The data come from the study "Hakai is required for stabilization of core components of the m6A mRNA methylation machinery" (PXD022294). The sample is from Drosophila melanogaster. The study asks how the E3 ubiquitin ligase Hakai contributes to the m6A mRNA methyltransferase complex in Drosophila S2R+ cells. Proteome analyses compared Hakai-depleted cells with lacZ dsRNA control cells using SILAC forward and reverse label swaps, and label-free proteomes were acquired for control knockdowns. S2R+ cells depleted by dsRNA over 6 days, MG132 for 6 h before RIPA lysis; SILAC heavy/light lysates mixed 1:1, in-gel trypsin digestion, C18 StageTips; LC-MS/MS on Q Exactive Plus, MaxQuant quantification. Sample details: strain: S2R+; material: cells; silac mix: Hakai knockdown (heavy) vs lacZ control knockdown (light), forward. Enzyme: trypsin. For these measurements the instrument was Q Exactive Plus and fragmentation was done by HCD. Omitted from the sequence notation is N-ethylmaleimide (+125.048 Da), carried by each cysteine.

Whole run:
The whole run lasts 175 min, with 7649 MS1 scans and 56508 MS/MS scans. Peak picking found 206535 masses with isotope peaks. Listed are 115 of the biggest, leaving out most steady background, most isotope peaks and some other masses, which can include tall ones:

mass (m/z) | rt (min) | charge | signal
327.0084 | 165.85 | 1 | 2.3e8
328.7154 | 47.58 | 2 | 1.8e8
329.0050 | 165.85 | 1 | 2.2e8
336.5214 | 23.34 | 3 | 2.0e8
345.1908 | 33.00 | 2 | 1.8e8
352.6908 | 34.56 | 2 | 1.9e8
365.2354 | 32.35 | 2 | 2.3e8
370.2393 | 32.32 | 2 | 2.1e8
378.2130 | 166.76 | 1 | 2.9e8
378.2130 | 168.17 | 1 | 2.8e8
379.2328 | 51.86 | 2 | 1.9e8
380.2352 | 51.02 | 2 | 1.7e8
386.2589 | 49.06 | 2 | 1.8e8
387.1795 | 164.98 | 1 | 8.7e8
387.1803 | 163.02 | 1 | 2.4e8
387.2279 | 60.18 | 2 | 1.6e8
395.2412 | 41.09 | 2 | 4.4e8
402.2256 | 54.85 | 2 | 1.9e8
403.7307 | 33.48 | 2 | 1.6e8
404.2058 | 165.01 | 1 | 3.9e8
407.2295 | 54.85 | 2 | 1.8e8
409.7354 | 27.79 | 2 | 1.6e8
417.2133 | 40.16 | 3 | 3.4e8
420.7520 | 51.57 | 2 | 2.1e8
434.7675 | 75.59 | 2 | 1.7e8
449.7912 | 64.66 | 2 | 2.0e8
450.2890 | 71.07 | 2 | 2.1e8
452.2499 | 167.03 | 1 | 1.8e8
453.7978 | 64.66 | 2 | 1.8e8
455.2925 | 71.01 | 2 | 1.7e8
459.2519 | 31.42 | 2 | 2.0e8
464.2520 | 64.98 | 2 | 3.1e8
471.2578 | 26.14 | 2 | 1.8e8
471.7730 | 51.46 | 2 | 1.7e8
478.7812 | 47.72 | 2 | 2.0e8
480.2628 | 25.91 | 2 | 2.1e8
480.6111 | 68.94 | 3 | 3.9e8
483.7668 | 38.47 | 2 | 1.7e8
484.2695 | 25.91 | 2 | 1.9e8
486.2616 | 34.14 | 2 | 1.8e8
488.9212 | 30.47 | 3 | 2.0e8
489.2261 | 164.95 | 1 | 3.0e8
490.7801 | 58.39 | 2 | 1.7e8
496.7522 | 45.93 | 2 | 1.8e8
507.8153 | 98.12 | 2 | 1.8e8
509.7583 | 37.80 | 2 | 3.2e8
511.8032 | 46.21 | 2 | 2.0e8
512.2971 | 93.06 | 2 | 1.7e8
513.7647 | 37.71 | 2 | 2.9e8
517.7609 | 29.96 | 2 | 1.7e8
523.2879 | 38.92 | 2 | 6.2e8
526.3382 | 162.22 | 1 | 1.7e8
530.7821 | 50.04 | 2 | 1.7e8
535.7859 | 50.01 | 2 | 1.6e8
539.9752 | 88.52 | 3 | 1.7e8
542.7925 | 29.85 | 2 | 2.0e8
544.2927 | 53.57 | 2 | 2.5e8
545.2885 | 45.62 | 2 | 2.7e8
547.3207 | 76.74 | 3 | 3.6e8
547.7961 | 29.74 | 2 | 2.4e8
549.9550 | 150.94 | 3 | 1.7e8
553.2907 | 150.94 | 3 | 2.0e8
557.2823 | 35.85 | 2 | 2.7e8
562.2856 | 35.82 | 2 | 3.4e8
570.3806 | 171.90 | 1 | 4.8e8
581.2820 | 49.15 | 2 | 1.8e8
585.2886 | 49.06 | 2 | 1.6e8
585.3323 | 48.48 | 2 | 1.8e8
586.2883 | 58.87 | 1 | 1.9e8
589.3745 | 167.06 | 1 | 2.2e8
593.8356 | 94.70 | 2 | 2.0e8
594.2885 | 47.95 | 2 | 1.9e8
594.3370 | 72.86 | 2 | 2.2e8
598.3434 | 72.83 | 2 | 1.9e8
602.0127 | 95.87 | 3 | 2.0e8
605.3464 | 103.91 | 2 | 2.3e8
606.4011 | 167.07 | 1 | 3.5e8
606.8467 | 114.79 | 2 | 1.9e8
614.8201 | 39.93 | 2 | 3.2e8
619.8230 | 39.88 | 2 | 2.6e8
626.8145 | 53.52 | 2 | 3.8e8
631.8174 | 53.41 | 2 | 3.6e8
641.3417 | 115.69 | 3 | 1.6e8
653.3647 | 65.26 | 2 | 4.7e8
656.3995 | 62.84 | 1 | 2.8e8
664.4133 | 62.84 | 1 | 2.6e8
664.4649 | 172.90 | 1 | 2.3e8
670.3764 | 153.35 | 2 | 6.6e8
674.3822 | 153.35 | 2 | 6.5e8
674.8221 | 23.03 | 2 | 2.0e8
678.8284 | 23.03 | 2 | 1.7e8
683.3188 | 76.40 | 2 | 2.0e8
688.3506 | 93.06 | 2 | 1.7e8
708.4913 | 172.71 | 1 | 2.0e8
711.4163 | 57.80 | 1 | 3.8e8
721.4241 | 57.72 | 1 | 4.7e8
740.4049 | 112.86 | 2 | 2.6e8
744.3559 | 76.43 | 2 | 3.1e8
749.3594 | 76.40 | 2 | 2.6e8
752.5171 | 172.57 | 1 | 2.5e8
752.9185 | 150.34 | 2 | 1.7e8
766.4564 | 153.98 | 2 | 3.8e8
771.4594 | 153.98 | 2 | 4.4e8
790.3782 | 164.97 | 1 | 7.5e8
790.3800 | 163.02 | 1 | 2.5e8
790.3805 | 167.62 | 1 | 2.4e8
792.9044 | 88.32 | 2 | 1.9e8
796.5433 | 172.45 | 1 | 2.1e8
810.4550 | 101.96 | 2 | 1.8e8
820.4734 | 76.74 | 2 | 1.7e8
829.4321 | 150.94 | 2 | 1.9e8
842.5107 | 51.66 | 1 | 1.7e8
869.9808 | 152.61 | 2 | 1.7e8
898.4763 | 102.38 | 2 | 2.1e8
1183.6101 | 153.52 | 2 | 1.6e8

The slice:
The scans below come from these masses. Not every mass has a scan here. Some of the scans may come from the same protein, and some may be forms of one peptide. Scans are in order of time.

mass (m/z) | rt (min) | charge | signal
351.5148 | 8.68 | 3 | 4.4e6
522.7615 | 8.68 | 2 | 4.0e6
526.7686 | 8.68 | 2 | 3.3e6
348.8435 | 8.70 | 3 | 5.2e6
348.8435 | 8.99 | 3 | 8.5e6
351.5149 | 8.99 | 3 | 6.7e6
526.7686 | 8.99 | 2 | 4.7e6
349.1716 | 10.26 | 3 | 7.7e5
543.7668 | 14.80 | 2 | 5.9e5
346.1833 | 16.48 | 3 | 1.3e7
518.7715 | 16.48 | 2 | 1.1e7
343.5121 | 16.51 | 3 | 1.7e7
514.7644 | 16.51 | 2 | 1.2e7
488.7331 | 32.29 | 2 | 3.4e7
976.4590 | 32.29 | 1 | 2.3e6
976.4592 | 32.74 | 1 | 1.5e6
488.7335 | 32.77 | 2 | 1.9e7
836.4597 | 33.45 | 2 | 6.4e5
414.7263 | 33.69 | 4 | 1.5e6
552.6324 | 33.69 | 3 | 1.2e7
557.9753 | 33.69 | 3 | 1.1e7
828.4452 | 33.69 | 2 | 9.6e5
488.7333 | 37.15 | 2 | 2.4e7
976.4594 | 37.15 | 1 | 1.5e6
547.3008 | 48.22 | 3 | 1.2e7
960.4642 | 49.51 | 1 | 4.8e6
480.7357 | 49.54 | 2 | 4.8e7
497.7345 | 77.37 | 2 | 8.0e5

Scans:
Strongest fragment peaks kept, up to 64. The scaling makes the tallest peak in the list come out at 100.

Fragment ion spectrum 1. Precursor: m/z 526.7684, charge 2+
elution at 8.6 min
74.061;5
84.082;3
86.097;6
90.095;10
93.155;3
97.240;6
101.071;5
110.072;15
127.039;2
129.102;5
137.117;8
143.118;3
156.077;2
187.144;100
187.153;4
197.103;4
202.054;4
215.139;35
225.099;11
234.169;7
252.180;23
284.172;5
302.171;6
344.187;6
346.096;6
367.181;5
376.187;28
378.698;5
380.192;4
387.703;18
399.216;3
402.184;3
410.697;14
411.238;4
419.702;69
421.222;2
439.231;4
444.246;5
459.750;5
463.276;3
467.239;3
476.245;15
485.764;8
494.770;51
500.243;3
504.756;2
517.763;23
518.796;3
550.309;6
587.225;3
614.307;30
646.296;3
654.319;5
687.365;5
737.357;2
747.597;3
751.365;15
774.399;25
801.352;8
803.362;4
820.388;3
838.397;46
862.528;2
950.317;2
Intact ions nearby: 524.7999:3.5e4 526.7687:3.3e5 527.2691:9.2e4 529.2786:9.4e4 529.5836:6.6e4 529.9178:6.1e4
Fragment annotation: {"a1": 74.06, "imm(L/I)": 86.10, "imm(Q)": 101.07, "imm(H)": 110.07, "y1-18": 137.12, "a2": 187.14, "internal-SH-28": 197.10, "b2": 215.14, "internal-SH": 225.10, "y2-18": 234.17, "y2": 252.18, "b3": 302.17, "y6-64^2": 344.19, "y6-18^2": 367.18, "y6^2": 376.19, "y7-64^2": 387.70, "y3": 399.22, "y7-18^2": 410.70, "a4": 411.24, "y7^2": 419.70, "b4-18": 421.22, "b4": 439.23, "y8-64^2": 444.25, "y4-64": 463.28, "y8-18^2": 467.24, "y8^2": 476.25, "precursor-64^2": 494.77, "precursor-18^2": 517.76, "y5-64": 550.31, "y5": 614.31, "b6": 654.32, "y6-64": 687.37, "b7-64": 737.36, "y6": 751.37, "y7-64": 774.40, "b7": 801.35, "y7-18": 820.39, "y7": 838.40}
Peptide call: TLSHSQM[Oxidation]PK[Label:13C(6)15N(2)]
Confidence in the match: 99%

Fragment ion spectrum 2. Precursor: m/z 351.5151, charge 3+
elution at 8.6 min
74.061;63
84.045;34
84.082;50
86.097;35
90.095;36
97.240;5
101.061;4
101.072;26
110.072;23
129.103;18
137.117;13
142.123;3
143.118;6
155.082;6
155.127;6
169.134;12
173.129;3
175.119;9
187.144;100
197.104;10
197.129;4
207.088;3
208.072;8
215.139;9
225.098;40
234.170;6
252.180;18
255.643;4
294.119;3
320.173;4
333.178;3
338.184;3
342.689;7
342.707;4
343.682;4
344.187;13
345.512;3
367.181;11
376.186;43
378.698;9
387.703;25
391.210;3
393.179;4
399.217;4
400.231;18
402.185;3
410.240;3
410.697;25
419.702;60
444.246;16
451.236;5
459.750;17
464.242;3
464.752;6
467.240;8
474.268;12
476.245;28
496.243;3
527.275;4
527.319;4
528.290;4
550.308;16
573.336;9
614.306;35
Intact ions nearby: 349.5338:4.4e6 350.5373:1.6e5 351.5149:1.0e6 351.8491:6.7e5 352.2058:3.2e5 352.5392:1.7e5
The same neutral mass as scan 1, at another charge and at about the same time. Recurring here: scan 1's b2, y2, y3, y5, y6^2, y7^2 and y8^2.
Fragment annotation: {"a1": 74.06, "imm(Q-17)": 84.05, "imm(L/I)": 86.10, "imm(Q)": 101.07, "imm(H)": 110.07, "y1-18": 137.12, "y1": 155.13, "a2": 187.14, "internal-SH-28": 197.10, "b2-18": 197.13, "internal-SH-18": 207.09, "b2": 215.14, "internal-SH": 225.10, "y2-18": 234.17, "y2": 252.18, "internal-LSH-18": 320.17, "internal-LSH": 338.18, "y6-64^2": 344.19, "precursor-18^3": 345.51, "y6-18^2": 367.18, "y6^2": 376.19, "y7-64^2": 387.70, "y3": 399.22, "y7-18^2": 410.70, "y7^2": 419.70, "y8-64^2": 444.25, "y8-18^2": 467.24, "y8^2": 476.25, "y4": 527.28, "y5-64": 550.31, "y5": 614.31}
Peptide call: TLSHSQM[Oxidation]PK[Label:13C(6)15N(2)]
Confidence in the match: 99%

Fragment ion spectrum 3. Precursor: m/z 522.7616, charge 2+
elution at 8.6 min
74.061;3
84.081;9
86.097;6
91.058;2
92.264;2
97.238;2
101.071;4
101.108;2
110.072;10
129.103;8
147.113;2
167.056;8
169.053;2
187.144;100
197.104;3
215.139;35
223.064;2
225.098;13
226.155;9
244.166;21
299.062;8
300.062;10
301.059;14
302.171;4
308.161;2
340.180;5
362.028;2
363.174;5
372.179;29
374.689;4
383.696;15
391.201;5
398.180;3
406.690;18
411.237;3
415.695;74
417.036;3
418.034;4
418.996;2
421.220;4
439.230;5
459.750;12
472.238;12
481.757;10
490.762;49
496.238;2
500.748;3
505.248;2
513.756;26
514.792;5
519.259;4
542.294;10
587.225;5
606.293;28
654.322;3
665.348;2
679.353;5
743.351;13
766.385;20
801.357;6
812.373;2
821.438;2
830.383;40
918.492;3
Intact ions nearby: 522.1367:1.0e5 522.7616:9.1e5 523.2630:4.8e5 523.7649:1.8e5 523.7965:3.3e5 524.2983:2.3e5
Against scan 1, this peptide measures about 8.01 Da lighter. Shared peaks include that scan's b2, b3, b4, b6 and b7. Moved by the same mass, divided by the ion's charge: scan 1's y2 to 244.17, y3 to 391.20, y5 to 606.29, y6 to 743.35, y6^2 to 372.18.
Fragment annotation: {"a1": 74.06, "imm(K-17)": 84.08, "imm(L/I)": 86.10, "imm(Q)": 101.07, "imm(K)": 101.11, "imm(H)": 110.07, "y1-18": 129.10, "y1": 147.11, "a2": 187.14, "internal-SH-28": 197.10, "b2": 215.14, "internal-SH": 225.10, "y2-18": 226.16, "y2": 244.17, "b3": 302.17, "y6-64^2": 340.18, "y6-18^2": 363.17, "y6^2": 372.18, "y7-64^2": 383.70, "y3": 391.20, "y7-18^2": 406.69, "a4": 411.24, "y7^2": 415.70, "b4-18": 421.22, "b4": 439.23, "y8^2": 472.24, "precursor-64^2": 490.76, "precursor-18^2": 513.76, "y4": 519.26, "y5-64": 542.29, "y5": 606.29, "b6": 654.32, "y6-64": 679.35, "y6": 743.35, "y7-64": 766.39, "b7": 801.36, "y7-18": 812.37, "y7": 830.38}
Peptide call: TLSHSQM[Oxidation]PK
Confidence in the match: 99%

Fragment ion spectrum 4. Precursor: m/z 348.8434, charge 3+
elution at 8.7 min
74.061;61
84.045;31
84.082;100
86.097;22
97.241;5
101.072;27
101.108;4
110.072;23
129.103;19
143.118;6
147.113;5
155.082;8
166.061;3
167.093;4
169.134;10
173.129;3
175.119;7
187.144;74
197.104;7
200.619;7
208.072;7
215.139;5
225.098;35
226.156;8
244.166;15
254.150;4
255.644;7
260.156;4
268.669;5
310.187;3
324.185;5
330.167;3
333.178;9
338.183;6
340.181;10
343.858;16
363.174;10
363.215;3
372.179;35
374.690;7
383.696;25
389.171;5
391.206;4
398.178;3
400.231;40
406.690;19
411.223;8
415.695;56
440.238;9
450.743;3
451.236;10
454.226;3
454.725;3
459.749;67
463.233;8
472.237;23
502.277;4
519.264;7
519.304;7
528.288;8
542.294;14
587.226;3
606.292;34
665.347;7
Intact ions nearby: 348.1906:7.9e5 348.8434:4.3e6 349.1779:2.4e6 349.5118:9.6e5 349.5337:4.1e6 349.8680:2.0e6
Same neutral mass as scan 3, in a different charge state and at about the same time. Recurring here: that scan's y1, y2, y3, y4, y5, y6^2, y7^2 and y8^2.
Fragment annotation: {"y1^2": 74.06, "imm(Q-17)": 84.05, "imm(K-17)": 84.08, "imm(L/I)": 86.10, "imm(Q)": 101.07, "imm(K)": 101.11, "imm(H)": 110.07, "y1-18": 129.10, "y1": 147.11, "a2": 187.14, "internal-SH-28": 197.10, "b2": 215.14, "internal-SH": 225.10, "y2": 244.17, "internal-LSH": 338.18, "y6-64^2": 340.18, "y6-18^2": 363.17, "y6^2": 372.18, "y7-64^2": 383.70, "y3": 391.21, "y7-18^2": 406.69, "y7^2": 415.70, "y8-64^2": 440.24, "y8-18^2": 463.23, "y8^2": 472.24, "y4": 519.26, "y5-64": 542.29, "y5": 606.29}
Peptide call: TLSHSQM[Oxidation]PK
Confidence in the match: 99%
Another precursor seems to contribute: KPGVHQPQR, charge 3, m/z 349.53; its peaks: y1 175.12, b2 226.16, y3 400.23, b5 519.30, y4 528.29, y5 665.35

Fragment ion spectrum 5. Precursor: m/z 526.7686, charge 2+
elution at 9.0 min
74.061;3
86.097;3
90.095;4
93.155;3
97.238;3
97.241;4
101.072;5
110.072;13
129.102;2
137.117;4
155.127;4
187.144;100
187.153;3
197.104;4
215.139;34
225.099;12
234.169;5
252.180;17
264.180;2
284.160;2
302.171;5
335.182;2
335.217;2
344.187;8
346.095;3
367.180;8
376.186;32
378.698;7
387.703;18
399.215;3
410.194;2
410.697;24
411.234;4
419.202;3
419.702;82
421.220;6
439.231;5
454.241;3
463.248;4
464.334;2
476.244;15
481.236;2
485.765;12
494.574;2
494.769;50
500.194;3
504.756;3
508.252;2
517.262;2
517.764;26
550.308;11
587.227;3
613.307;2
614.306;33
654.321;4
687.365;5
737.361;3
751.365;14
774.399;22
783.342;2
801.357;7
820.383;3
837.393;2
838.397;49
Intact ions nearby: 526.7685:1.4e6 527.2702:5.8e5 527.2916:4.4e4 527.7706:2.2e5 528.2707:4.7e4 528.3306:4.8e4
The same precursor as scan 1 and at about the same time. Recurring here: scan 1's y2, y3, y5, y6, y6^2, y7, y7^2 and y8^2.
Fragment annotation: {"a1": 74.06, "imm(L/I)": 86.10, "imm(Q)": 101.07, "imm(H)": 110.07, "y1-18": 137.12, "y1": 155.13, "a2": 187.14, "internal-SH-28": 197.10, "b2": 215.14, "internal-SH": 225.10, "y2-18": 234.17, "y2": 252.18, "b3-18": 284.16, "b3": 302.17, "y3-64": 335.22, "y6-64^2": 344.19, "y6-18^2": 367.18, "y6^2": 376.19, "y7-64^2": 387.70, "y3": 399.22, "y7-18^2": 410.70, "a4": 411.23, "y7^2": 419.70, "b4-18": 421.22, "b4": 439.23, "y8^2": 476.24, "precursor-64^2": 494.77, "internal-HSQM[Oxidation]": 500.19, "b5-18": 508.25, "precursor-18^2": 517.76, "y5-64": 550.31, "y5": 614.31, "b6": 654.32, "y6-64": 687.37, "b7-64": 737.36, "y6": 751.37, "y7-64": 774.40, "b7-18": 783.34, "b7": 801.36, "y7-18": 820.38, "y7": 838.40}
Peptide call: TLSHSQM[Oxidation]PK[Label:13C(6)15N(2)]
Confidence in the match: 99%

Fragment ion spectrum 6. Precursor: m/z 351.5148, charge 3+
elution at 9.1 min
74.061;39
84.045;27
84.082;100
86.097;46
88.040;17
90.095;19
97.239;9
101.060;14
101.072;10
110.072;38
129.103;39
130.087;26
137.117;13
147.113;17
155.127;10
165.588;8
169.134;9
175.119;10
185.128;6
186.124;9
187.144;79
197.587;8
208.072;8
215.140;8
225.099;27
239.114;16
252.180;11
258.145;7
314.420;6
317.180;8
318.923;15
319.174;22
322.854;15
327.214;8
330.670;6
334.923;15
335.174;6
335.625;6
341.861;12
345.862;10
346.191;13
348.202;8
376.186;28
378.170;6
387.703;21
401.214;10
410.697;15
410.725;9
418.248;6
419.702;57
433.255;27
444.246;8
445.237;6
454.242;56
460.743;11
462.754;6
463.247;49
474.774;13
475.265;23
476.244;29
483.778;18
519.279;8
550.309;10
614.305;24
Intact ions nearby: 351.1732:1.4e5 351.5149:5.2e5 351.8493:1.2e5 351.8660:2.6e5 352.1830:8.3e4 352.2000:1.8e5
The same neutral mass as scan 5, in a different charge state and at about the same time. Shared peaks include scan 5's b2, y1, y2, y5, y6^2, y7^2 and y8^2.
Fragment annotation: {"a1": 74.06, "imm(Q-17)": 84.05, "imm(L/I)": 86.10, "imm(Q)": 101.07, "imm(H)": 110.07, "y1-18": 137.12, "y1": 155.13, "a2": 187.14, "b2": 215.14, "y2": 252.18, "y6^2": 376.19, "y7-64^2": 387.70, "y7-18^2": 410.70, "y7^2": 419.70, "y8-64^2": 444.25, "y8^2": 476.24, "y5-64": 550.31, "y5": 614.31}
Peptide call: TLSHSQM[Oxidation]PK[Label:13C(6)15N(2)]
Confidence in the match: 99%

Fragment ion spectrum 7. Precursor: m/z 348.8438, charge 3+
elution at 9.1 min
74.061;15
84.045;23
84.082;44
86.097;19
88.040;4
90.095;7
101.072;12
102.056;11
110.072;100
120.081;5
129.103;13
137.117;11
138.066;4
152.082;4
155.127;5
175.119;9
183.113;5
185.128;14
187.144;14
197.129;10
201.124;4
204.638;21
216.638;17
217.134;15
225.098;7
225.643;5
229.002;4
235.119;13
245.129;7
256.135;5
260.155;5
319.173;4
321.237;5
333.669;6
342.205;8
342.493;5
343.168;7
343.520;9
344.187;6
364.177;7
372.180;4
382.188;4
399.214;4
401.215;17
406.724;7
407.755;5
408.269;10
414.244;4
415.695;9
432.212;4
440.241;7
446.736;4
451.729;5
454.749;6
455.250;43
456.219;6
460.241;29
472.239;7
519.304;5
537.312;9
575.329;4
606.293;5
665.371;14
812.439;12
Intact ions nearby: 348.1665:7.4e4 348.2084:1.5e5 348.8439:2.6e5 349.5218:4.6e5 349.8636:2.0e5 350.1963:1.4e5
Same neutral mass as scan 3, at another charge and at about the same time. Shared peaks include scan 3's y5, y6^2, y7^2 and y8^2.
Fragment annotation: {"y1^2": 74.06, "imm(Q-17)": 84.05, "imm(K-17)": 84.08, "imm(L/I)": 86.10, "imm(Q)": 101.07, "imm(H)": 110.07, "y1-18": 129.10, "a2": 187.14, "b2-18": 197.13, "precursor-17^3": 343.17, "y6^2": 372.18, "y7^2": 415.70, "y8-64^2": 440.24, "y8^2": 472.24, "y5": 606.29}
Peptide call: TLSHSQM[Oxidation]PK
Confidence in the match: 99%

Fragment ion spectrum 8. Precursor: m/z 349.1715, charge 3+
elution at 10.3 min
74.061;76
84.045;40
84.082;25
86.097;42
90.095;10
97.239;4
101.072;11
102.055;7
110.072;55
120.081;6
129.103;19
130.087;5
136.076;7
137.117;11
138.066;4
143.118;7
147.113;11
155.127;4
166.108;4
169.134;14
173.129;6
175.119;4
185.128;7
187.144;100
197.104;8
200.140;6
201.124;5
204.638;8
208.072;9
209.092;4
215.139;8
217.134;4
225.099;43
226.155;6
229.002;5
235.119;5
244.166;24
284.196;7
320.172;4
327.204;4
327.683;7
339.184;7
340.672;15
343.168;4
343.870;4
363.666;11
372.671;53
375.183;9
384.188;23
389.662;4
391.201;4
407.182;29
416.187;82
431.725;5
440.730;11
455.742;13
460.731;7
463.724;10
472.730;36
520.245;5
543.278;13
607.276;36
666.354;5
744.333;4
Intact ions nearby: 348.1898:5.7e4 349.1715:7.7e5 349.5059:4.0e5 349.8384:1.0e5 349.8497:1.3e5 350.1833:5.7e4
Against scan 7, the neutral mass is about 0.98 Da heavier. The peaks in common include scan 7's y1^2. Shifted by that mass, divided by the ion's charge: that scan's y5 to 607.28, y6^2 to 372.67, y7^2 to 416.19, y8^2 to 472.73.
Fragment annotation: {"y1^2": 74.06, "imm(K-17)": 84.08, "imm(L/I)": 86.10, "imm(H)": 110.07, "y1-18": 129.10, "y1-17": 130.09, "y1": 147.11, "internal-LS-28": 173.13, "a2": 187.14, "internal-SH-28": 197.10, "internal-LS": 201.12, "b2": 215.14, "internal-SH": 225.10, "y2-18": 226.16, "y2": 244.17, "y3-64": 327.20, "y6-64^2": 340.67, "precursor-18^3": 343.17, "y6-18^2": 363.67, "y6^2": 372.67, "y7-64^2": 384.19, "y3": 391.20, "y7-18^2": 407.18, "y7^2": 416.19, "y8-64^2": 440.73, "y8-18^2": 463.72, "y8^2": 472.73, "y4": 520.25, "y5-64": 543.28, "y5": 607.28, "y6": 744.33}
Peptide call: TLSHSQ[Deamidated]M[Oxidation]PK
Confidence in the match: 99%

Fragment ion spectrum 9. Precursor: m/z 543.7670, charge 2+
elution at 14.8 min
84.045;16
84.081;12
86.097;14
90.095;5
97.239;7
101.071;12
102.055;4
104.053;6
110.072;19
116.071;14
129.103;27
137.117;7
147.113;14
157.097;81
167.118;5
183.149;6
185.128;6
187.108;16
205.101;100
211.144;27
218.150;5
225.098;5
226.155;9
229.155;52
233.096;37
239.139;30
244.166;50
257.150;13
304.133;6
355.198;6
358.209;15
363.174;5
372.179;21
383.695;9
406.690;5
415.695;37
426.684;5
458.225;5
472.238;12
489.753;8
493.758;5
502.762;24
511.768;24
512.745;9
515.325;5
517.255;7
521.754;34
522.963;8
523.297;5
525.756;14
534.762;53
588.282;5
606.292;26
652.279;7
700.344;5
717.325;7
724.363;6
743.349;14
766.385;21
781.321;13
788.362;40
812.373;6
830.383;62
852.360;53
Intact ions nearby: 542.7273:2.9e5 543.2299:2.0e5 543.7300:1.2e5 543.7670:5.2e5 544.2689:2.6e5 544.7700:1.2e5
Relative to scan 7, this peptide measures about 42.01 Da heavier. Recurring here: scan 7's y5, y6^2, y7^2 and y8^2.
Fragment annotation: {"imm(Q-17)": 84.05, "imm(K-17)": 84.08, "imm(L/I)": 86.10, "imm(Q)": 101.07, "imm(M)": 104.05, "imm(H)": 110.07, "a1": 116.07, "y1-18": 129.10, "y1": 147.11, "y2-18": 226.16, "a2": 229.16, "b2-18": 239.14, "y2": 244.17, "b2": 257.15, "y6-18^2": 363.17, "y6^2": 372.18, "y7-64^2": 383.70, "y7-18^2": 406.69, "y7^2": 415.70, "y8^2": 472.24, "precursor-64^2": 511.77, "precursor-18^2": 534.76, "y5-18": 588.28, "y5": 606.29, "y6": 743.35, "y7-64": 766.39, "y7-18": 812.37, "y7": 830.38}
Peptide call: [Acetyl]-TLSHSQM[Oxidation]PK
Confidence in the match: 85%

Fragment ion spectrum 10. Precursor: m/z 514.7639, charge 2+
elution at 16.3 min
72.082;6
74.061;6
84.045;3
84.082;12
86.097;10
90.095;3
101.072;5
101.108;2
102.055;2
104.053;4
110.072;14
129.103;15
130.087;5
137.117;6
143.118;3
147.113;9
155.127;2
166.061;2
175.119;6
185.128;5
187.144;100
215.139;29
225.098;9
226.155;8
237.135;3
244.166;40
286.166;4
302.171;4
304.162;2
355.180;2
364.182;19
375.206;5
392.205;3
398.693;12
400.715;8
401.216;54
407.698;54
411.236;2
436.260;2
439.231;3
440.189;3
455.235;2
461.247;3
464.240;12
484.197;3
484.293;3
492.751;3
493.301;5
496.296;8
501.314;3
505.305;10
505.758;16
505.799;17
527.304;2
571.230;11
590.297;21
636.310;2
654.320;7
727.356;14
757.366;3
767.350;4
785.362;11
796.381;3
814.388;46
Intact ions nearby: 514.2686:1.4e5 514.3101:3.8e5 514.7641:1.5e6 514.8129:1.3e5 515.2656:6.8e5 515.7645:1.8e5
Relative to scan 4, this peptide measures about 16.00 Da lighter. Recurring here: that scan's b2, y1 and y2. Moved by the same mass, divided by the ion's charge: that scan's y3 to 375.21, y5 to 590.30, y6^2 to 364.18, y7^2 to 407.70, y8^2 to 464.24.
Fragment annotation: {"a1": 74.06, "imm(Q-17)": 84.05, "imm(K-17)": 84.08, "imm(L/I)": 86.10, "imm(Q)": 101.07, "imm(K)": 101.11, "imm(M)": 104.05, "imm(H)": 110.07, "y1-18": 129.10, "y1-17": 130.09, "y1": 147.11, "a2": 187.14, "b2": 215.14, "internal-SH": 225.10, "y2-18": 226.16, "y2": 244.17, "b3": 302.17, "y6-18^2": 355.18, "y6^2": 364.18, "y3": 375.21, "y7-18^2": 398.69, "y7^2": 407.70, "a4": 411.24, "b4": 439.23, "internal-SHSQ": 440.19, "y8-18^2": 455.24, "y8^2": 464.24, "internal-HSQM": 484.20, "precursor-18^2": 505.76, "y5": 590.30, "b6-18": 636.31, "b6": 654.32, "y6": 727.36, "a7": 757.37, "b7-18": 767.35, "b7": 785.36, "y7-18": 796.38, "y7": 814.39}
Peptide call: TLSHSQMPK
Confidence in the match: 99%

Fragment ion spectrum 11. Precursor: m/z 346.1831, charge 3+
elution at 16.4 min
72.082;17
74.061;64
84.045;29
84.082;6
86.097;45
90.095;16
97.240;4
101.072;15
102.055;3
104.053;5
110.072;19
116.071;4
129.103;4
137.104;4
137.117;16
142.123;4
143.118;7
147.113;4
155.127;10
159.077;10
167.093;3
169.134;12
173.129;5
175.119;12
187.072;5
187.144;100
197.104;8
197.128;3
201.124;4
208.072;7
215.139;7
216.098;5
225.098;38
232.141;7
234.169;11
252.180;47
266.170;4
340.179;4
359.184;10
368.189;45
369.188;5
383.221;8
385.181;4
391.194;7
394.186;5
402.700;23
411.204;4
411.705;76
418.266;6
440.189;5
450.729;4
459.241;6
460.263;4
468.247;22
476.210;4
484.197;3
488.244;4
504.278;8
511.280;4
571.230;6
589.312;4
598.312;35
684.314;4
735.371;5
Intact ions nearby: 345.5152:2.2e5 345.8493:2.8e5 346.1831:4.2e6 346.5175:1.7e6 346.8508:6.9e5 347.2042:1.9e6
Against scan 10, the neutral mass is about 8.01 Da heavier. Recurring here: that scan's b2. Moved by the same mass: that scan's y1 to 155.13, y2 to 252.18, y3 to 383.22, y5 to 598.31, y6 to 735.37.
Fragment annotation: {"a1": 74.06, "imm(Q-17)": 84.05, "imm(L/I)": 86.10, "imm(Q)": 101.07, "imm(M)": 104.05, "imm(H)": 110.07, "y1-18": 137.12, "y1": 155.13, "internal-LS-28": 173.13, "a2": 187.14, "internal-SH-28": 197.10, "b2-18": 197.13, "internal-LS": 201.12, "b2": 215.14, "internal-SQ": 216.10, "internal-SH": 225.10, "y2-18": 234.17, "y2": 252.18, "precursor-18^3": 340.18, "y6-18^2": 359.18, "y6^2": 368.19, "y3": 383.22, "y7-18^2": 402.70, "y7^2": 411.71, "internal-SHSQ": 440.19, "y8-18^2": 459.24, "y8^2": 468.25, "internal-HSQM": 484.20, "y4": 511.28, "y5": 598.31, "y6": 735.37}
Peptide call: TLSHSQMPK[Label:13C(6)15N(2)]
Confidence in the match: 99%

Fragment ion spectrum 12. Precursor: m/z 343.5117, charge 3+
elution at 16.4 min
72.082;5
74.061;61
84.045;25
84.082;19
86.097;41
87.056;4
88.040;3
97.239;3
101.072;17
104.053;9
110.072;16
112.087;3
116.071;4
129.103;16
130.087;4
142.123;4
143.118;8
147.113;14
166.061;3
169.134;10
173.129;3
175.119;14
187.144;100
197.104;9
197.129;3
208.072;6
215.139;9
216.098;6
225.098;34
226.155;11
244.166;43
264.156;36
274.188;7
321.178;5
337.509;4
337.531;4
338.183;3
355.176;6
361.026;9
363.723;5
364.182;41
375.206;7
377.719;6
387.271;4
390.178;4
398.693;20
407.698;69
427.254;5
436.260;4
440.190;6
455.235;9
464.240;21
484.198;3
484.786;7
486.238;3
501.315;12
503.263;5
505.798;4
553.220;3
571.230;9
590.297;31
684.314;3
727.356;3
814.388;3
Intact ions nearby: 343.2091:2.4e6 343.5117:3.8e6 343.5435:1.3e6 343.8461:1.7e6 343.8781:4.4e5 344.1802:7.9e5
The same neutral mass as scan 10, at another charge and at about the same time. Recurring here: scan 10's y2, y3, y5, y6, y6^2, y7, y7^2 and y8^2.
Fragment annotation: {"y1^2": 74.06, "imm(Q-17)": 84.05, "imm(K-17)": 84.08, "imm(L/I)": 86.10, "imm(Q)": 101.07, "imm(M)": 104.05, "imm(H)": 110.07, "y1-18": 129.10, "y1-17": 130.09, "y1": 147.11, "a2": 187.14, "internal-SH-28": 197.10, "b2-18": 197.13, "b2": 215.14, "internal-SQ": 216.10, "internal-SH": 225.10, "y2-18": 226.16, "y2": 244.17, "precursor-18^3": 337.51, "internal-LSH": 338.18, "y6-18^2": 355.18, "y6^2": 364.18, "y3": 375.21, "y7-18^2": 398.69, "y7^2": 407.70, "internal-SHSQ": 440.19, "y8-18^2": 455.24, "y8^2": 464.24, "internal-HSQM": 484.20, "y4-17": 486.24, "y4": 503.26, "y5": 590.30, "y6": 727.36, "y7": 814.39}
Peptide call: TLSHSQMPK
Confidence in the match: 99%

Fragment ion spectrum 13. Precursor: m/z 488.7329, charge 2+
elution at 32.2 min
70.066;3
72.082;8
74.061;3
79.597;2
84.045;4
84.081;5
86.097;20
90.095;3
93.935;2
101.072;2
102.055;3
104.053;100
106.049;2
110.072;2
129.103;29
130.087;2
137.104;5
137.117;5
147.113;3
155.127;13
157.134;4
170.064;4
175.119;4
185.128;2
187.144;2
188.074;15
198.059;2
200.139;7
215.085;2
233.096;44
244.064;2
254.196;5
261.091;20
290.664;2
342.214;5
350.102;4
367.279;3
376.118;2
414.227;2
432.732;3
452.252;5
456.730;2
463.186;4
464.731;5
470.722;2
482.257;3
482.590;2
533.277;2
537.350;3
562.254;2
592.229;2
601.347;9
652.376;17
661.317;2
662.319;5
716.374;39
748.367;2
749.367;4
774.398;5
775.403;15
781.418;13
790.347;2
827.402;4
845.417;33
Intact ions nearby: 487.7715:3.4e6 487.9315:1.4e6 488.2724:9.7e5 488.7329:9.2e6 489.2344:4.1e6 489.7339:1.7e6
Fragment annotation: {"imm(V)": 72.08, "imm(E-18)": 84.05, "imm(L/I)": 86.10, "imm(E)": 102.06, "imm(M)": 104.05, "y1-18": 137.12, "y1": 155.13, "a2": 233.10, "y2": 254.20, "b2": 261.09, "internal-DSM[Oxidation]": 350.10, "y3": 367.28, "b3": 376.12, "precursor-64^2": 456.73, "internal-DSM[Oxidation]L": 463.19, "y5-64": 537.35, "y5": 601.35, "y6-64": 652.38, "y6": 716.37, "y7-64": 781.42, "y7-18": 827.40, "y7": 845.42}
Peptide call: MEDSM[Oxidation]LVK[Label:13C(6)15N(2)]
Confidence in the match: 99%

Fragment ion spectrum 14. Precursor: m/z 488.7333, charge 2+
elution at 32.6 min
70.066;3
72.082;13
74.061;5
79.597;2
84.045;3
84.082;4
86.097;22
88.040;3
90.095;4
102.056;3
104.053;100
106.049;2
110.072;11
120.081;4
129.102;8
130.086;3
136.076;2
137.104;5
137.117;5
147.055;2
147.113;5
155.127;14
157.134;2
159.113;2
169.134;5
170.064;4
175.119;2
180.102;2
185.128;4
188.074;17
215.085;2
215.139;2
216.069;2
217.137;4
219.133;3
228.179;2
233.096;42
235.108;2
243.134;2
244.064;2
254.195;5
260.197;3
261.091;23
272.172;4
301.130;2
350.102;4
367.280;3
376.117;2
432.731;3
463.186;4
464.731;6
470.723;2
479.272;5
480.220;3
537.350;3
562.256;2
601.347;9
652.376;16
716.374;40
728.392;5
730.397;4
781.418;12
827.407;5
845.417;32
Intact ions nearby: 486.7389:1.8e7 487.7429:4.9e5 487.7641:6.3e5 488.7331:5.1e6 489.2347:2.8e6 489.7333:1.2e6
Same precursor as scan 13 and at about the same time. The peaks in common include that scan's b2, b3, y1, y2, y3, y5, y6 and y7.
Fragment annotation: {"imm(V)": 72.08, "imm(E-18)": 84.05, "imm(L/I)": 86.10, "imm(D)": 88.04, "imm(E)": 102.06, "imm(M)": 104.05, "y1-18": 137.12, "y1": 155.13, "a2": 233.10, "y2": 254.20, "b2": 261.09, "internal-DSM[Oxidation]": 350.10, "y3": 367.28, "b3": 376.12, "internal-DSM[Oxidation]L": 463.19, "precursor-17^2": 480.22, "y5-64": 537.35, "y5": 601.35, "y6-64": 652.38, "y6": 716.37, "y7-64": 781.42, "y7-18": 827.41, "y7": 845.42}
Peptide call: MEDSM[Oxidation]LVK[Label:13C(6)15N(2)]
Confidence in the match: 99%

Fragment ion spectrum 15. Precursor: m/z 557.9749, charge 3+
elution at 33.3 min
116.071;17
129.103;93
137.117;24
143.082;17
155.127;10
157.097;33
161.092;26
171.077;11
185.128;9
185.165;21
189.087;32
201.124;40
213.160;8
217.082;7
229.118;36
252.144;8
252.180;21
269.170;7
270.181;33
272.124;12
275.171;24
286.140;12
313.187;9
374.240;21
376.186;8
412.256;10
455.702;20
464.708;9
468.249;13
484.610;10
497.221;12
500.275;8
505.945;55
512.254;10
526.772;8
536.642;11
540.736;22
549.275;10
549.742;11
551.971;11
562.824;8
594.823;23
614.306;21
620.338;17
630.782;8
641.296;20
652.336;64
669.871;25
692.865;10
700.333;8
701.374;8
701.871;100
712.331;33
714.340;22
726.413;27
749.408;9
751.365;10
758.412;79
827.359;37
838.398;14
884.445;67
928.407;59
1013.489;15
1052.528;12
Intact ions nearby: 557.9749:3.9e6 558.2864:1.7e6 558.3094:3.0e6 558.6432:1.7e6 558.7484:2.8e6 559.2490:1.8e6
Compared with scan 2, this peptide measures about 619.38 Da heavier. Recurring here: scan 2's y1, y2, y5 and y6^2.
Fragment annotation: {"a2": 129.10, "y1-18": 137.12, "y1": 155.13, "b2": 157.10, "y2": 252.18, "b3": 270.18, "y6^2": 376.19, "y12^3": 468.25, "y13^3": 505.95, "y9^2": 526.77, "precursor-64^3": 536.64, "precursor-18^3": 551.97, "y10-64^2": 562.82, "y10^2": 594.82, "y5": 614.31, "y11-64^2": 620.34, "y11^2": 652.34, "y12-64^2": 669.87, "y12-18^2": 692.87, "y12^2": 701.87, "y13-64^2": 726.41, "y13-18^2": 749.41, "y6": 751.37, "y13^2": 758.41, "y7": 838.40, "y9": 1052.53}
Peptide call: GVIVDK[Label:13C(6)15N(2)]TLSHSQM[Oxidation]PK[Label:13C(6)15N(2)]
Confidence in the match: 99%

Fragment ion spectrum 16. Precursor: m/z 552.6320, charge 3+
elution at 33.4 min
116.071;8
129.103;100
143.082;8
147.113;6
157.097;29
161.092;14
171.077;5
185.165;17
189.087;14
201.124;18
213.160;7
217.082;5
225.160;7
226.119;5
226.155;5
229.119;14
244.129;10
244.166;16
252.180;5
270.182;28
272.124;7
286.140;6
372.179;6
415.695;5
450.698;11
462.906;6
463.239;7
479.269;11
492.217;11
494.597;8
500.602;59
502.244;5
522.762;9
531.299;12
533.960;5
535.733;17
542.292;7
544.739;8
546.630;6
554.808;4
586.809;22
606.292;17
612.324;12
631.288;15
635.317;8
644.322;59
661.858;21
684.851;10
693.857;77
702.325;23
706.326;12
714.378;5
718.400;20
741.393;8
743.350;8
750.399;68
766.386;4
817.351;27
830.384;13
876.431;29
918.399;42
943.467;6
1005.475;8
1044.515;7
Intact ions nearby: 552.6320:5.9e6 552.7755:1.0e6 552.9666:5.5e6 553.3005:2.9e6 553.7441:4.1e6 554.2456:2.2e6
Against scan 15, this peptide measures about 16.03 Da lighter. Shared peaks include scan 15's b2 and b3. Shifted by that mass, divided by the ion's charge: scan 15's y10^2 to 586.81, y11^2 to 644.32, y12^2 to 693.86, y12^3 to 462.91, y13^2 to 750.40.
Fragment annotation: {"a2": 129.10, "y1": 147.11, "b2": 157.10, "internal-VI-28": 185.17, "internal-LS": 201.12, "internal-VI": 213.16, "y2-18": 226.16, "internal-DK": 244.13, "y2": 244.17, "b3": 270.18, "y6^2": 372.18, "y7^2": 415.70, "y12^3": 462.91, "y12^3 isotope": 463.24, "y13^3": 500.60, "y9^2": 522.76, "precursor-64^3": 531.30, "y5-64": 542.29, "precursor-18^3": 546.63, "y10-64^2": 554.81, "y10^2": 586.81, "y5": 606.29, "y11-64^2": 612.32, "y11-18^2": 635.32, "y11^2": 644.32, "y12-64^2": 661.86, "y12-18^2": 684.85, "y12^2": 693.86, "y13-64^2": 718.40, "y13-18^2": 741.39, "y6": 743.35, "y13^2": 750.40, "y7-64": 766.39, "y7": 830.38, "y8": 943.47, "y9": 1044.52}
Peptide call: GVIVDKTLSHSQM[Oxidation]PK
Confidence in the match: 99%
Another precursor seems to contribute: VEGLTEEEAK, charge 2, m/z 552.78; its peaks: b2 229.12, b3 286.14, y6 706.33, y8 876.43, y9 1005.48

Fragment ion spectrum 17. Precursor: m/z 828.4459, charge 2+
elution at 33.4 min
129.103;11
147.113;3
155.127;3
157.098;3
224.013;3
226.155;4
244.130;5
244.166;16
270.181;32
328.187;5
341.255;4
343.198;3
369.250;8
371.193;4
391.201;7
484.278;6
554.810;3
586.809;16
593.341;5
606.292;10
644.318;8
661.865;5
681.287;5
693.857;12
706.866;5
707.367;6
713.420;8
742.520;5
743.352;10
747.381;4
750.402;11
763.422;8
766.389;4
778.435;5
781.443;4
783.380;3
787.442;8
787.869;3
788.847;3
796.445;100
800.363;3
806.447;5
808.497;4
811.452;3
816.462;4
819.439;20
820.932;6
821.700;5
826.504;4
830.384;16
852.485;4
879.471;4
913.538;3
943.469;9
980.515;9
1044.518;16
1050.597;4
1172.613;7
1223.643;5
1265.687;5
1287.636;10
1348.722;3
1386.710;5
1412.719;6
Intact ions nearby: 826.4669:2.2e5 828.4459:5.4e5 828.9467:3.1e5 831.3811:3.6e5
The same neutral mass as scan 16, in a different charge state and at about the same time. The peaks in common include that scan's y6, y7, y8, y9, y10^2, y11^2, y12^2 and y13^2.
Fragment annotation: {"a2": 129.10, "y1": 147.11, "b2": 157.10, "y2-18": 226.16, "internal-DK": 244.13, "y2": 244.17, "b3": 270.18, "internal-IVD": 328.19, "a4": 341.26, "internal-VDK": 343.20, "b4": 369.25, "y3": 391.20, "b5": 484.28, "y10-64^2": 554.81, "y10^2": 586.81, "y5": 606.29, "y11^2": 644.32, "y12^2": 693.86, "b13^2": 706.87, "b13^2 isotope": 707.37, "b7": 713.42, "y6": 743.35, "y13^2": 750.40, "y7-64": 766.39, "precursor-64^2": 796.45, "b8-18": 808.50, "precursor-18^2": 819.44, "b8": 826.50, "y7": 830.38, "y8-64": 879.47, "b9": 913.54, "y8": 943.47, "y9-64": 980.52, "y9": 1044.52, "b10": 1050.60, "y10": 1172.61, "y11-64": 1223.64, "b12": 1265.69, "y11": 1287.64, "b13-64": 1348.72, "y12": 1386.71, "b13": 1412.72}
Peptide call: GVIVDKTLSHSQM[Oxidation]PK
Confidence in the match: 99%

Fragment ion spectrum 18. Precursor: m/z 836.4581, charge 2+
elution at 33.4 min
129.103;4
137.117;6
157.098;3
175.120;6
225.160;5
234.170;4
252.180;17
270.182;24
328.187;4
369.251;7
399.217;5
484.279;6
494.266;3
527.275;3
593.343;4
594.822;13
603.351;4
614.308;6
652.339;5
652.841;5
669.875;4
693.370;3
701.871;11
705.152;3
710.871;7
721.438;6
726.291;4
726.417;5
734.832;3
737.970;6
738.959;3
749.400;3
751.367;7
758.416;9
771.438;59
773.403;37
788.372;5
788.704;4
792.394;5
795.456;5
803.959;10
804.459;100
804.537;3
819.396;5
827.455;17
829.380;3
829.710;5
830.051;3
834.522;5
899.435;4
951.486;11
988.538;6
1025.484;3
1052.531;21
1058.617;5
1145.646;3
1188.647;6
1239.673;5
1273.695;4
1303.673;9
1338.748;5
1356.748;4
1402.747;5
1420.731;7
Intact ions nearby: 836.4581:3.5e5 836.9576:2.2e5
The same neutral mass as scan 15, at another charge and at about the same time. The peaks in common include scan 15's y2, y5, y6, y9, y10^2, y11^2, y12^2 and y13^2.
Fragment annotation: {"a2": 129.10, "y1-18": 137.12, "b2": 157.10, "y2-18": 234.17, "y2": 252.18, "b3": 270.18, "internal-IVD": 328.19, "b4": 369.25, "y3": 399.22, "b5": 484.28, "y4": 527.28, "y10^2": 594.82, "y5": 614.31, "y11^2": 652.34, "y11^2 isotope": 652.84, "y12-64^2": 669.88, "y12^2": 701.87, "b13^2": 710.87, "b7": 721.44, "y13-64^2": 726.42, "y6": 751.37, "y13^2": 758.42, "precursor-64^2": 804.46, "precursor-18^2": 827.46, "b8": 834.52, "y8": 951.49, "y9-64": 988.54, "y9": 1052.53, "b10": 1058.62, "b11": 1145.65, "y10": 1188.65, "y11-64": 1239.67, "b12": 1273.70, "y11": 1303.67, "y12-64": 1338.75, "b13-64": 1356.75, "y12": 1402.75, "b13": 1420.73}
Peptide call: GVIVDK[Label:13C(6)15N(2)]TLSHSQM[Oxidation]PK[Label:13C(6)15N(2)]
Confidence in the match: 99%

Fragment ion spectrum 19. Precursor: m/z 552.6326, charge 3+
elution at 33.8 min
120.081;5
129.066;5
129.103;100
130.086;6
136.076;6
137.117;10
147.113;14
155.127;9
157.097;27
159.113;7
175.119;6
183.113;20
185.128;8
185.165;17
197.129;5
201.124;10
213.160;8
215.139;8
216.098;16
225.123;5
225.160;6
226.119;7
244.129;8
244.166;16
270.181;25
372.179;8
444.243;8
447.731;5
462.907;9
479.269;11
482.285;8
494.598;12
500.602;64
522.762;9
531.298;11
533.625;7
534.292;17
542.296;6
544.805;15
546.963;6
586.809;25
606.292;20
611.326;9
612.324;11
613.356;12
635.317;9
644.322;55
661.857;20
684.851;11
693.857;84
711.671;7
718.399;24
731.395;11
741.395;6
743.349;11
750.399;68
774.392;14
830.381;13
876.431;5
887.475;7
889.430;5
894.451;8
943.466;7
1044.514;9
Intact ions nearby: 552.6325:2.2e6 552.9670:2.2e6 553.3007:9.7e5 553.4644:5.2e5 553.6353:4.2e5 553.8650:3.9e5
Same neutral mass as scan 17, in a different charge state and at about the same time. Recurring here: that scan's y6, y7, y8, y9, y10^2, y11^2, y12^2 and y13^2.
Fragment annotation: {"a2": 129.10, "y1-17": 130.09, "y1": 147.11, "b2": 157.10, "internal-LS-18": 183.11, "internal-VI-28": 185.17, "internal-TL-18": 197.13, "internal-LS": 201.12, "internal-VI": 213.16, "internal-TL": 215.14, "internal-SQ": 216.10, "internal-DK": 244.13, "y2": 244.17, "b3": 270.18, "y6^2": 372.18, "internal-VDKT": 444.24, "y12^3": 462.91, "y13^3": 500.60, "y9^2": 522.76, "precursor-64^3": 531.30, "y14^3": 533.63, "y5-64": 542.30, "y10^2": 586.81, "y5": 606.29, "y11-64^2": 612.32, "y11-18^2": 635.32, "y11^2": 644.32, "y12-64^2": 661.86, "y12-18^2": 684.85, "y12^2": 693.86, "y13-64^2": 718.40, "y13-18^2": 741.40, "y6": 743.35, "y13^2": 750.40, "y7": 830.38, "y8": 943.47, "y9": 1044.51}
Peptide call: GVIVDKTLSHSQM[Oxidation]PK
Confidence in the match: 99%

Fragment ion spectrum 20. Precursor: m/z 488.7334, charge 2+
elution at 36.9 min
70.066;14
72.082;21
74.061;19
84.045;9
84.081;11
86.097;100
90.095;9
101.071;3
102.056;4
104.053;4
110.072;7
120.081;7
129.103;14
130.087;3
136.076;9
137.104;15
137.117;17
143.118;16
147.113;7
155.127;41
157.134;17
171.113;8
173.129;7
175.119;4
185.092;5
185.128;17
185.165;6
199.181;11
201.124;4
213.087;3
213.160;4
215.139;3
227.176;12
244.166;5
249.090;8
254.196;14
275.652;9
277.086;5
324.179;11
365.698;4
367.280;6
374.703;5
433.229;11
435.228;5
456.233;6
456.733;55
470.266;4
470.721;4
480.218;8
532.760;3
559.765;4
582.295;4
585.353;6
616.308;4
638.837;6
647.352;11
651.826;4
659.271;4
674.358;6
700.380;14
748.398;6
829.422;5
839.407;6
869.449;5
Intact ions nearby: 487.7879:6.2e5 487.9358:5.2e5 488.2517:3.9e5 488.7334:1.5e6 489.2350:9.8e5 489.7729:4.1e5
The same precursor as scan 14, but 4 min later. A modification may sit on another residue here, which would move the fragments between the two sites. The peaks in common include that scan's y1, y2 and y3.
Fragment annotation: {"imm(V)": 72.08, "imm(E-18)": 84.05, "imm(L/I)": 86.10, "imm(E)": 102.06, "imm(M)": 104.05, "y1-18": 137.12, "y1": 155.13, "b2-64": 213.09, "a2": 249.09, "y2": 254.20, "b2": 277.09, "y3": 367.28, "precursor-64^2": 456.73, "precursor-17^2": 480.22, "y5": 585.35, "b6-64": 659.27, "y6": 700.38, "y7": 829.42}
Peptide call: M[Oxidation]EDSMLVK[Label:13C(6)15N(2)]
Confidence in the match: 99%

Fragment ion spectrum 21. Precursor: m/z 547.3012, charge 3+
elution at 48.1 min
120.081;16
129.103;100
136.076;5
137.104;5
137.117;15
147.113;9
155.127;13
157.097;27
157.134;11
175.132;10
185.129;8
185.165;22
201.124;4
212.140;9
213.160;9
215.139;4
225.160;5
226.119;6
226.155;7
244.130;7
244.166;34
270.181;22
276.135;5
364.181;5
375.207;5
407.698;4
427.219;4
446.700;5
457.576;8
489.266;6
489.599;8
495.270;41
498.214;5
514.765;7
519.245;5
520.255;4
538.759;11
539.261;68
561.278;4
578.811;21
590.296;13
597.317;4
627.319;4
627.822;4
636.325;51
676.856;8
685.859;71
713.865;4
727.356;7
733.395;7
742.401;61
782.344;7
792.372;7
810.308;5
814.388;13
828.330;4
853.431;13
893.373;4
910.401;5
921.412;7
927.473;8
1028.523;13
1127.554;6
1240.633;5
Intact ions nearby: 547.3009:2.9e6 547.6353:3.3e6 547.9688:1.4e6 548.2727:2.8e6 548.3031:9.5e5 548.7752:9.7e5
Against scan 16, this peptide measures about 15.99 Da lighter. The peaks in common include scan 16's b2, b3, y1 and y2. Shifted by that mass, divided by the ion's charge: scan 16's y5 to 590.30, y6 to 727.36, y6^2 to 364.18, y7 to 814.39, y7^2 to 407.70.
Fragment annotation: {"a2": 129.10, "y1": 147.11, "b2": 157.10, "internal-VI-28": 185.17, "internal-LS": 201.12, "internal-VI": 213.16, "internal-TL": 215.14, "y2-18": 226.16, "internal-DK": 244.13, "y2": 244.17, "b3": 270.18, "y6^2": 364.18, "y3": 375.21, "y7^2": 407.70, "y12^3": 457.58, "y13^3": 495.27, "y9^2": 514.77, "y10^2": 578.81, "y5": 590.30, "y11-18^2": 627.32, "y11-18^2 isotope": 627.82, "y11^2": 636.33, "y12-18^2": 676.86, "y12^2": 685.86, "y6": 727.36, "y13-18^2": 733.40, "y13^2": 742.40, "y7": 814.39, "y8": 927.47, "y9": 1028.52}
Peptide call: GVIVDKTLSHSQMPK
Confidence in the match: 99%

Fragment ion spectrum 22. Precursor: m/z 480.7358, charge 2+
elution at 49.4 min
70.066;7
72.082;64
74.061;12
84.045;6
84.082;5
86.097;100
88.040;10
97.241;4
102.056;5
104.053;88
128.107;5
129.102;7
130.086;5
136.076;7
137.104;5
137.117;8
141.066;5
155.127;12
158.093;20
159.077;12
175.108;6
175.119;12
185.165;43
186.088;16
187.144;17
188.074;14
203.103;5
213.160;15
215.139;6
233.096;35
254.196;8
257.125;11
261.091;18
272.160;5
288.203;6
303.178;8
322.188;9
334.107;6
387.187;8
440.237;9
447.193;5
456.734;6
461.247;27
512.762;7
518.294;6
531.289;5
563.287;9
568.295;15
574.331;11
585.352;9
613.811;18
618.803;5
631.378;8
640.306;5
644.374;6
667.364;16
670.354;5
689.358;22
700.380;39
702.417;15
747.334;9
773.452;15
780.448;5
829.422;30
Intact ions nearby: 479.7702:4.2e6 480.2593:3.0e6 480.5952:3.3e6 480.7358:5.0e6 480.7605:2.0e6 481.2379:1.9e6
Compared with scan 13, this peptide measures about 15.99 Da lighter. Recurring here: that scan's b2, y1 and y2. Shifted by that mass: scan 13's y5 to 585.35, y6 to 700.38, y7 to 829.42.
Fragment annotation: {"imm(V)": 72.08, "imm(E-18)": 84.05, "imm(L/I)": 86.10, "imm(D)": 88.04, "imm(E)": 102.06, "imm(M)": 104.05, "y1-18": 137.12, "y1": 155.13, "internal-LV-28": 185.17, "internal-LV": 213.16, "a2": 233.10, "y2": 254.20, "b2": 261.09, "internal-DSM": 334.11, "internal-DSML": 447.19, "y5": 585.35, "y6": 700.38, "y7": 829.42}
Peptide call: MEDSMLVK[Label:13C(6)15N(2)]
Confidence in the match: 99%

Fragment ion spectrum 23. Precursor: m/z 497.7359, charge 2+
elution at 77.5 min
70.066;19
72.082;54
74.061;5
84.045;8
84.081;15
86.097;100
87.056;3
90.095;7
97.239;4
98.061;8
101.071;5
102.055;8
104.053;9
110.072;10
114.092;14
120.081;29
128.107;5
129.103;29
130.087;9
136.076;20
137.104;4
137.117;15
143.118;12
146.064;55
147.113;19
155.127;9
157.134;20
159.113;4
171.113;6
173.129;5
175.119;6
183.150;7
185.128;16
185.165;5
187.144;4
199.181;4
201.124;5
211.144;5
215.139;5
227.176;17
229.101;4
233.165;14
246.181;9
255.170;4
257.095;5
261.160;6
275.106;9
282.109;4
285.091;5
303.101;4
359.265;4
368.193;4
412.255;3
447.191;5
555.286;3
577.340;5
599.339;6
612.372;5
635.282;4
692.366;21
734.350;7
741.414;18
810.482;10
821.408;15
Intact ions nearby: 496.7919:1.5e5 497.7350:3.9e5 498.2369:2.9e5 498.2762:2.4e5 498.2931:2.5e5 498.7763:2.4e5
Fragment annotation: {"imm(V)": 72.08, "imm(E-18)": 84.05, "imm(K-17)": 84.08, "imm(L/I)": 86.10, "imm(E)": 102.06, "imm(M)": 104.05, "y1-18": 129.10, "y1-17": 130.09, "a1": 146.06, "y1": 147.11, "y2": 246.18, "a2": 275.11, "b2-18": 285.09, "b2": 303.10, "y3": 359.27, "internal-DSML": 447.19, "y5": 577.34, "y6": 692.37, "y7": 821.41}
Peptide call: [Acetyl]-MEDSMLVK
Confidence in the match: 70%

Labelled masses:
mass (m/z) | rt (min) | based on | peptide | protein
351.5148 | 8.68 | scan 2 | TLSHSQM[Oxidation]PK[Label:13C(6)15N(2)] | CCT5
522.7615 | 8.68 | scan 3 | TLSHSQM[Oxidation]PK | CCT5
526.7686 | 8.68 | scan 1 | TLSHSQM[Oxidation]PK[Label:13C(6)15N(2)] | CCT5
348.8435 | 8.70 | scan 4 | TLSHSQM[Oxidation]PK | CCT5
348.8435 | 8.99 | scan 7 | TLSHSQM[Oxidation]PK | CCT5
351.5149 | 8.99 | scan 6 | TLSHSQM[Oxidation]PK[Label:13C(6)15N(2)] | CCT5
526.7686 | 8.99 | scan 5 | TLSHSQM[Oxidation]PK[Label:13C(6)15N(2)] | CCT5
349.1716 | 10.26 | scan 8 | TLSHSQ[Deamidated]M[Oxidation]PK | CCT5
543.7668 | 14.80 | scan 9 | [Acetyl]-TLSHSQM[Oxidation]PK | CCT5
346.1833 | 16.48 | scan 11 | TLSHSQMPK[Label:13C(6)15N(2)] | CCT5
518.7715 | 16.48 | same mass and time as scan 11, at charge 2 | TLSHSQMPK[Label:13C(6)15N(2)] | CCT5
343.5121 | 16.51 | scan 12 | TLSHSQMPK | CCT5
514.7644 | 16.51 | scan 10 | TLSHSQMPK | CCT5
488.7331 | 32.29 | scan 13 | MEDSM[Oxidation]LVK[Label:13C(6)15N(2)] | CCT5
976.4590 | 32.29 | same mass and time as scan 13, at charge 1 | MEDSM[Oxidation]LVK[Label:13C(6)15N(2)] | CCT5
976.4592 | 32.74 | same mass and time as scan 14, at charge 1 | MEDSM[Oxidation]LVK[Label:13C(6)15N(2)] | CCT5
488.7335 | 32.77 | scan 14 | MEDSM[Oxidation]LVK[Label:13C(6)15N(2)] | CCT5
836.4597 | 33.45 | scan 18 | GVIVDK[Label:13C(6)15N(2)]TLSHSQM[Oxidation]PK[Label:13C(6)15N(2)] | CCT5
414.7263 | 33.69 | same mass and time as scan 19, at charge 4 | GVIVDKTLSHSQM[Oxidation]PK | CCT5
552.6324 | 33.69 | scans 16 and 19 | GVIVDKTLSHSQM[Oxidation]PK | CCT5
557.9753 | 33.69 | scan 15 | GVIVDK[Label:13C(6)15N(2)]TLSHSQM[Oxidation]PK[Label:13C(6)15N(2)] | CCT5
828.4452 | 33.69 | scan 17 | GVIVDKTLSHSQM[Oxidation]PK | CCT5
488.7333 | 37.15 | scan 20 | M[Oxidation]EDSMLVK[Label:13C(6)15N(2)] | CCT5
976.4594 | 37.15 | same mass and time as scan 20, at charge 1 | M[Oxidation]EDSMLVK[Label:13C(6)15N(2)] | CCT5
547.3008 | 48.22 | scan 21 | GVIVDKTLSHSQMPK | CCT5
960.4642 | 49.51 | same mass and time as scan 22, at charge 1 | MEDSMLVK[Label:13C(6)15N(2)] | CCT5
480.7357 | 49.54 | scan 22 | MEDSMLVK[Label:13C(6)15N(2)] | CCT5
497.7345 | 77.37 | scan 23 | [Acetyl]-MEDSMLVK (uncertain) | CCT5, if the peptide is right

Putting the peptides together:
- Scans 1, 2, 3, 4, 5, 6, 7, 8, 9, 10, 11, 12, 13, 14, 15, 16, 17, 18, 19, 20, 21 and 22: 3 peptides of T-complex protein 1 subunit epsilon (CCT5, Q7KKI0). These scans cover residues 220-242 of its 542 residues. Scan 23 may belong here too.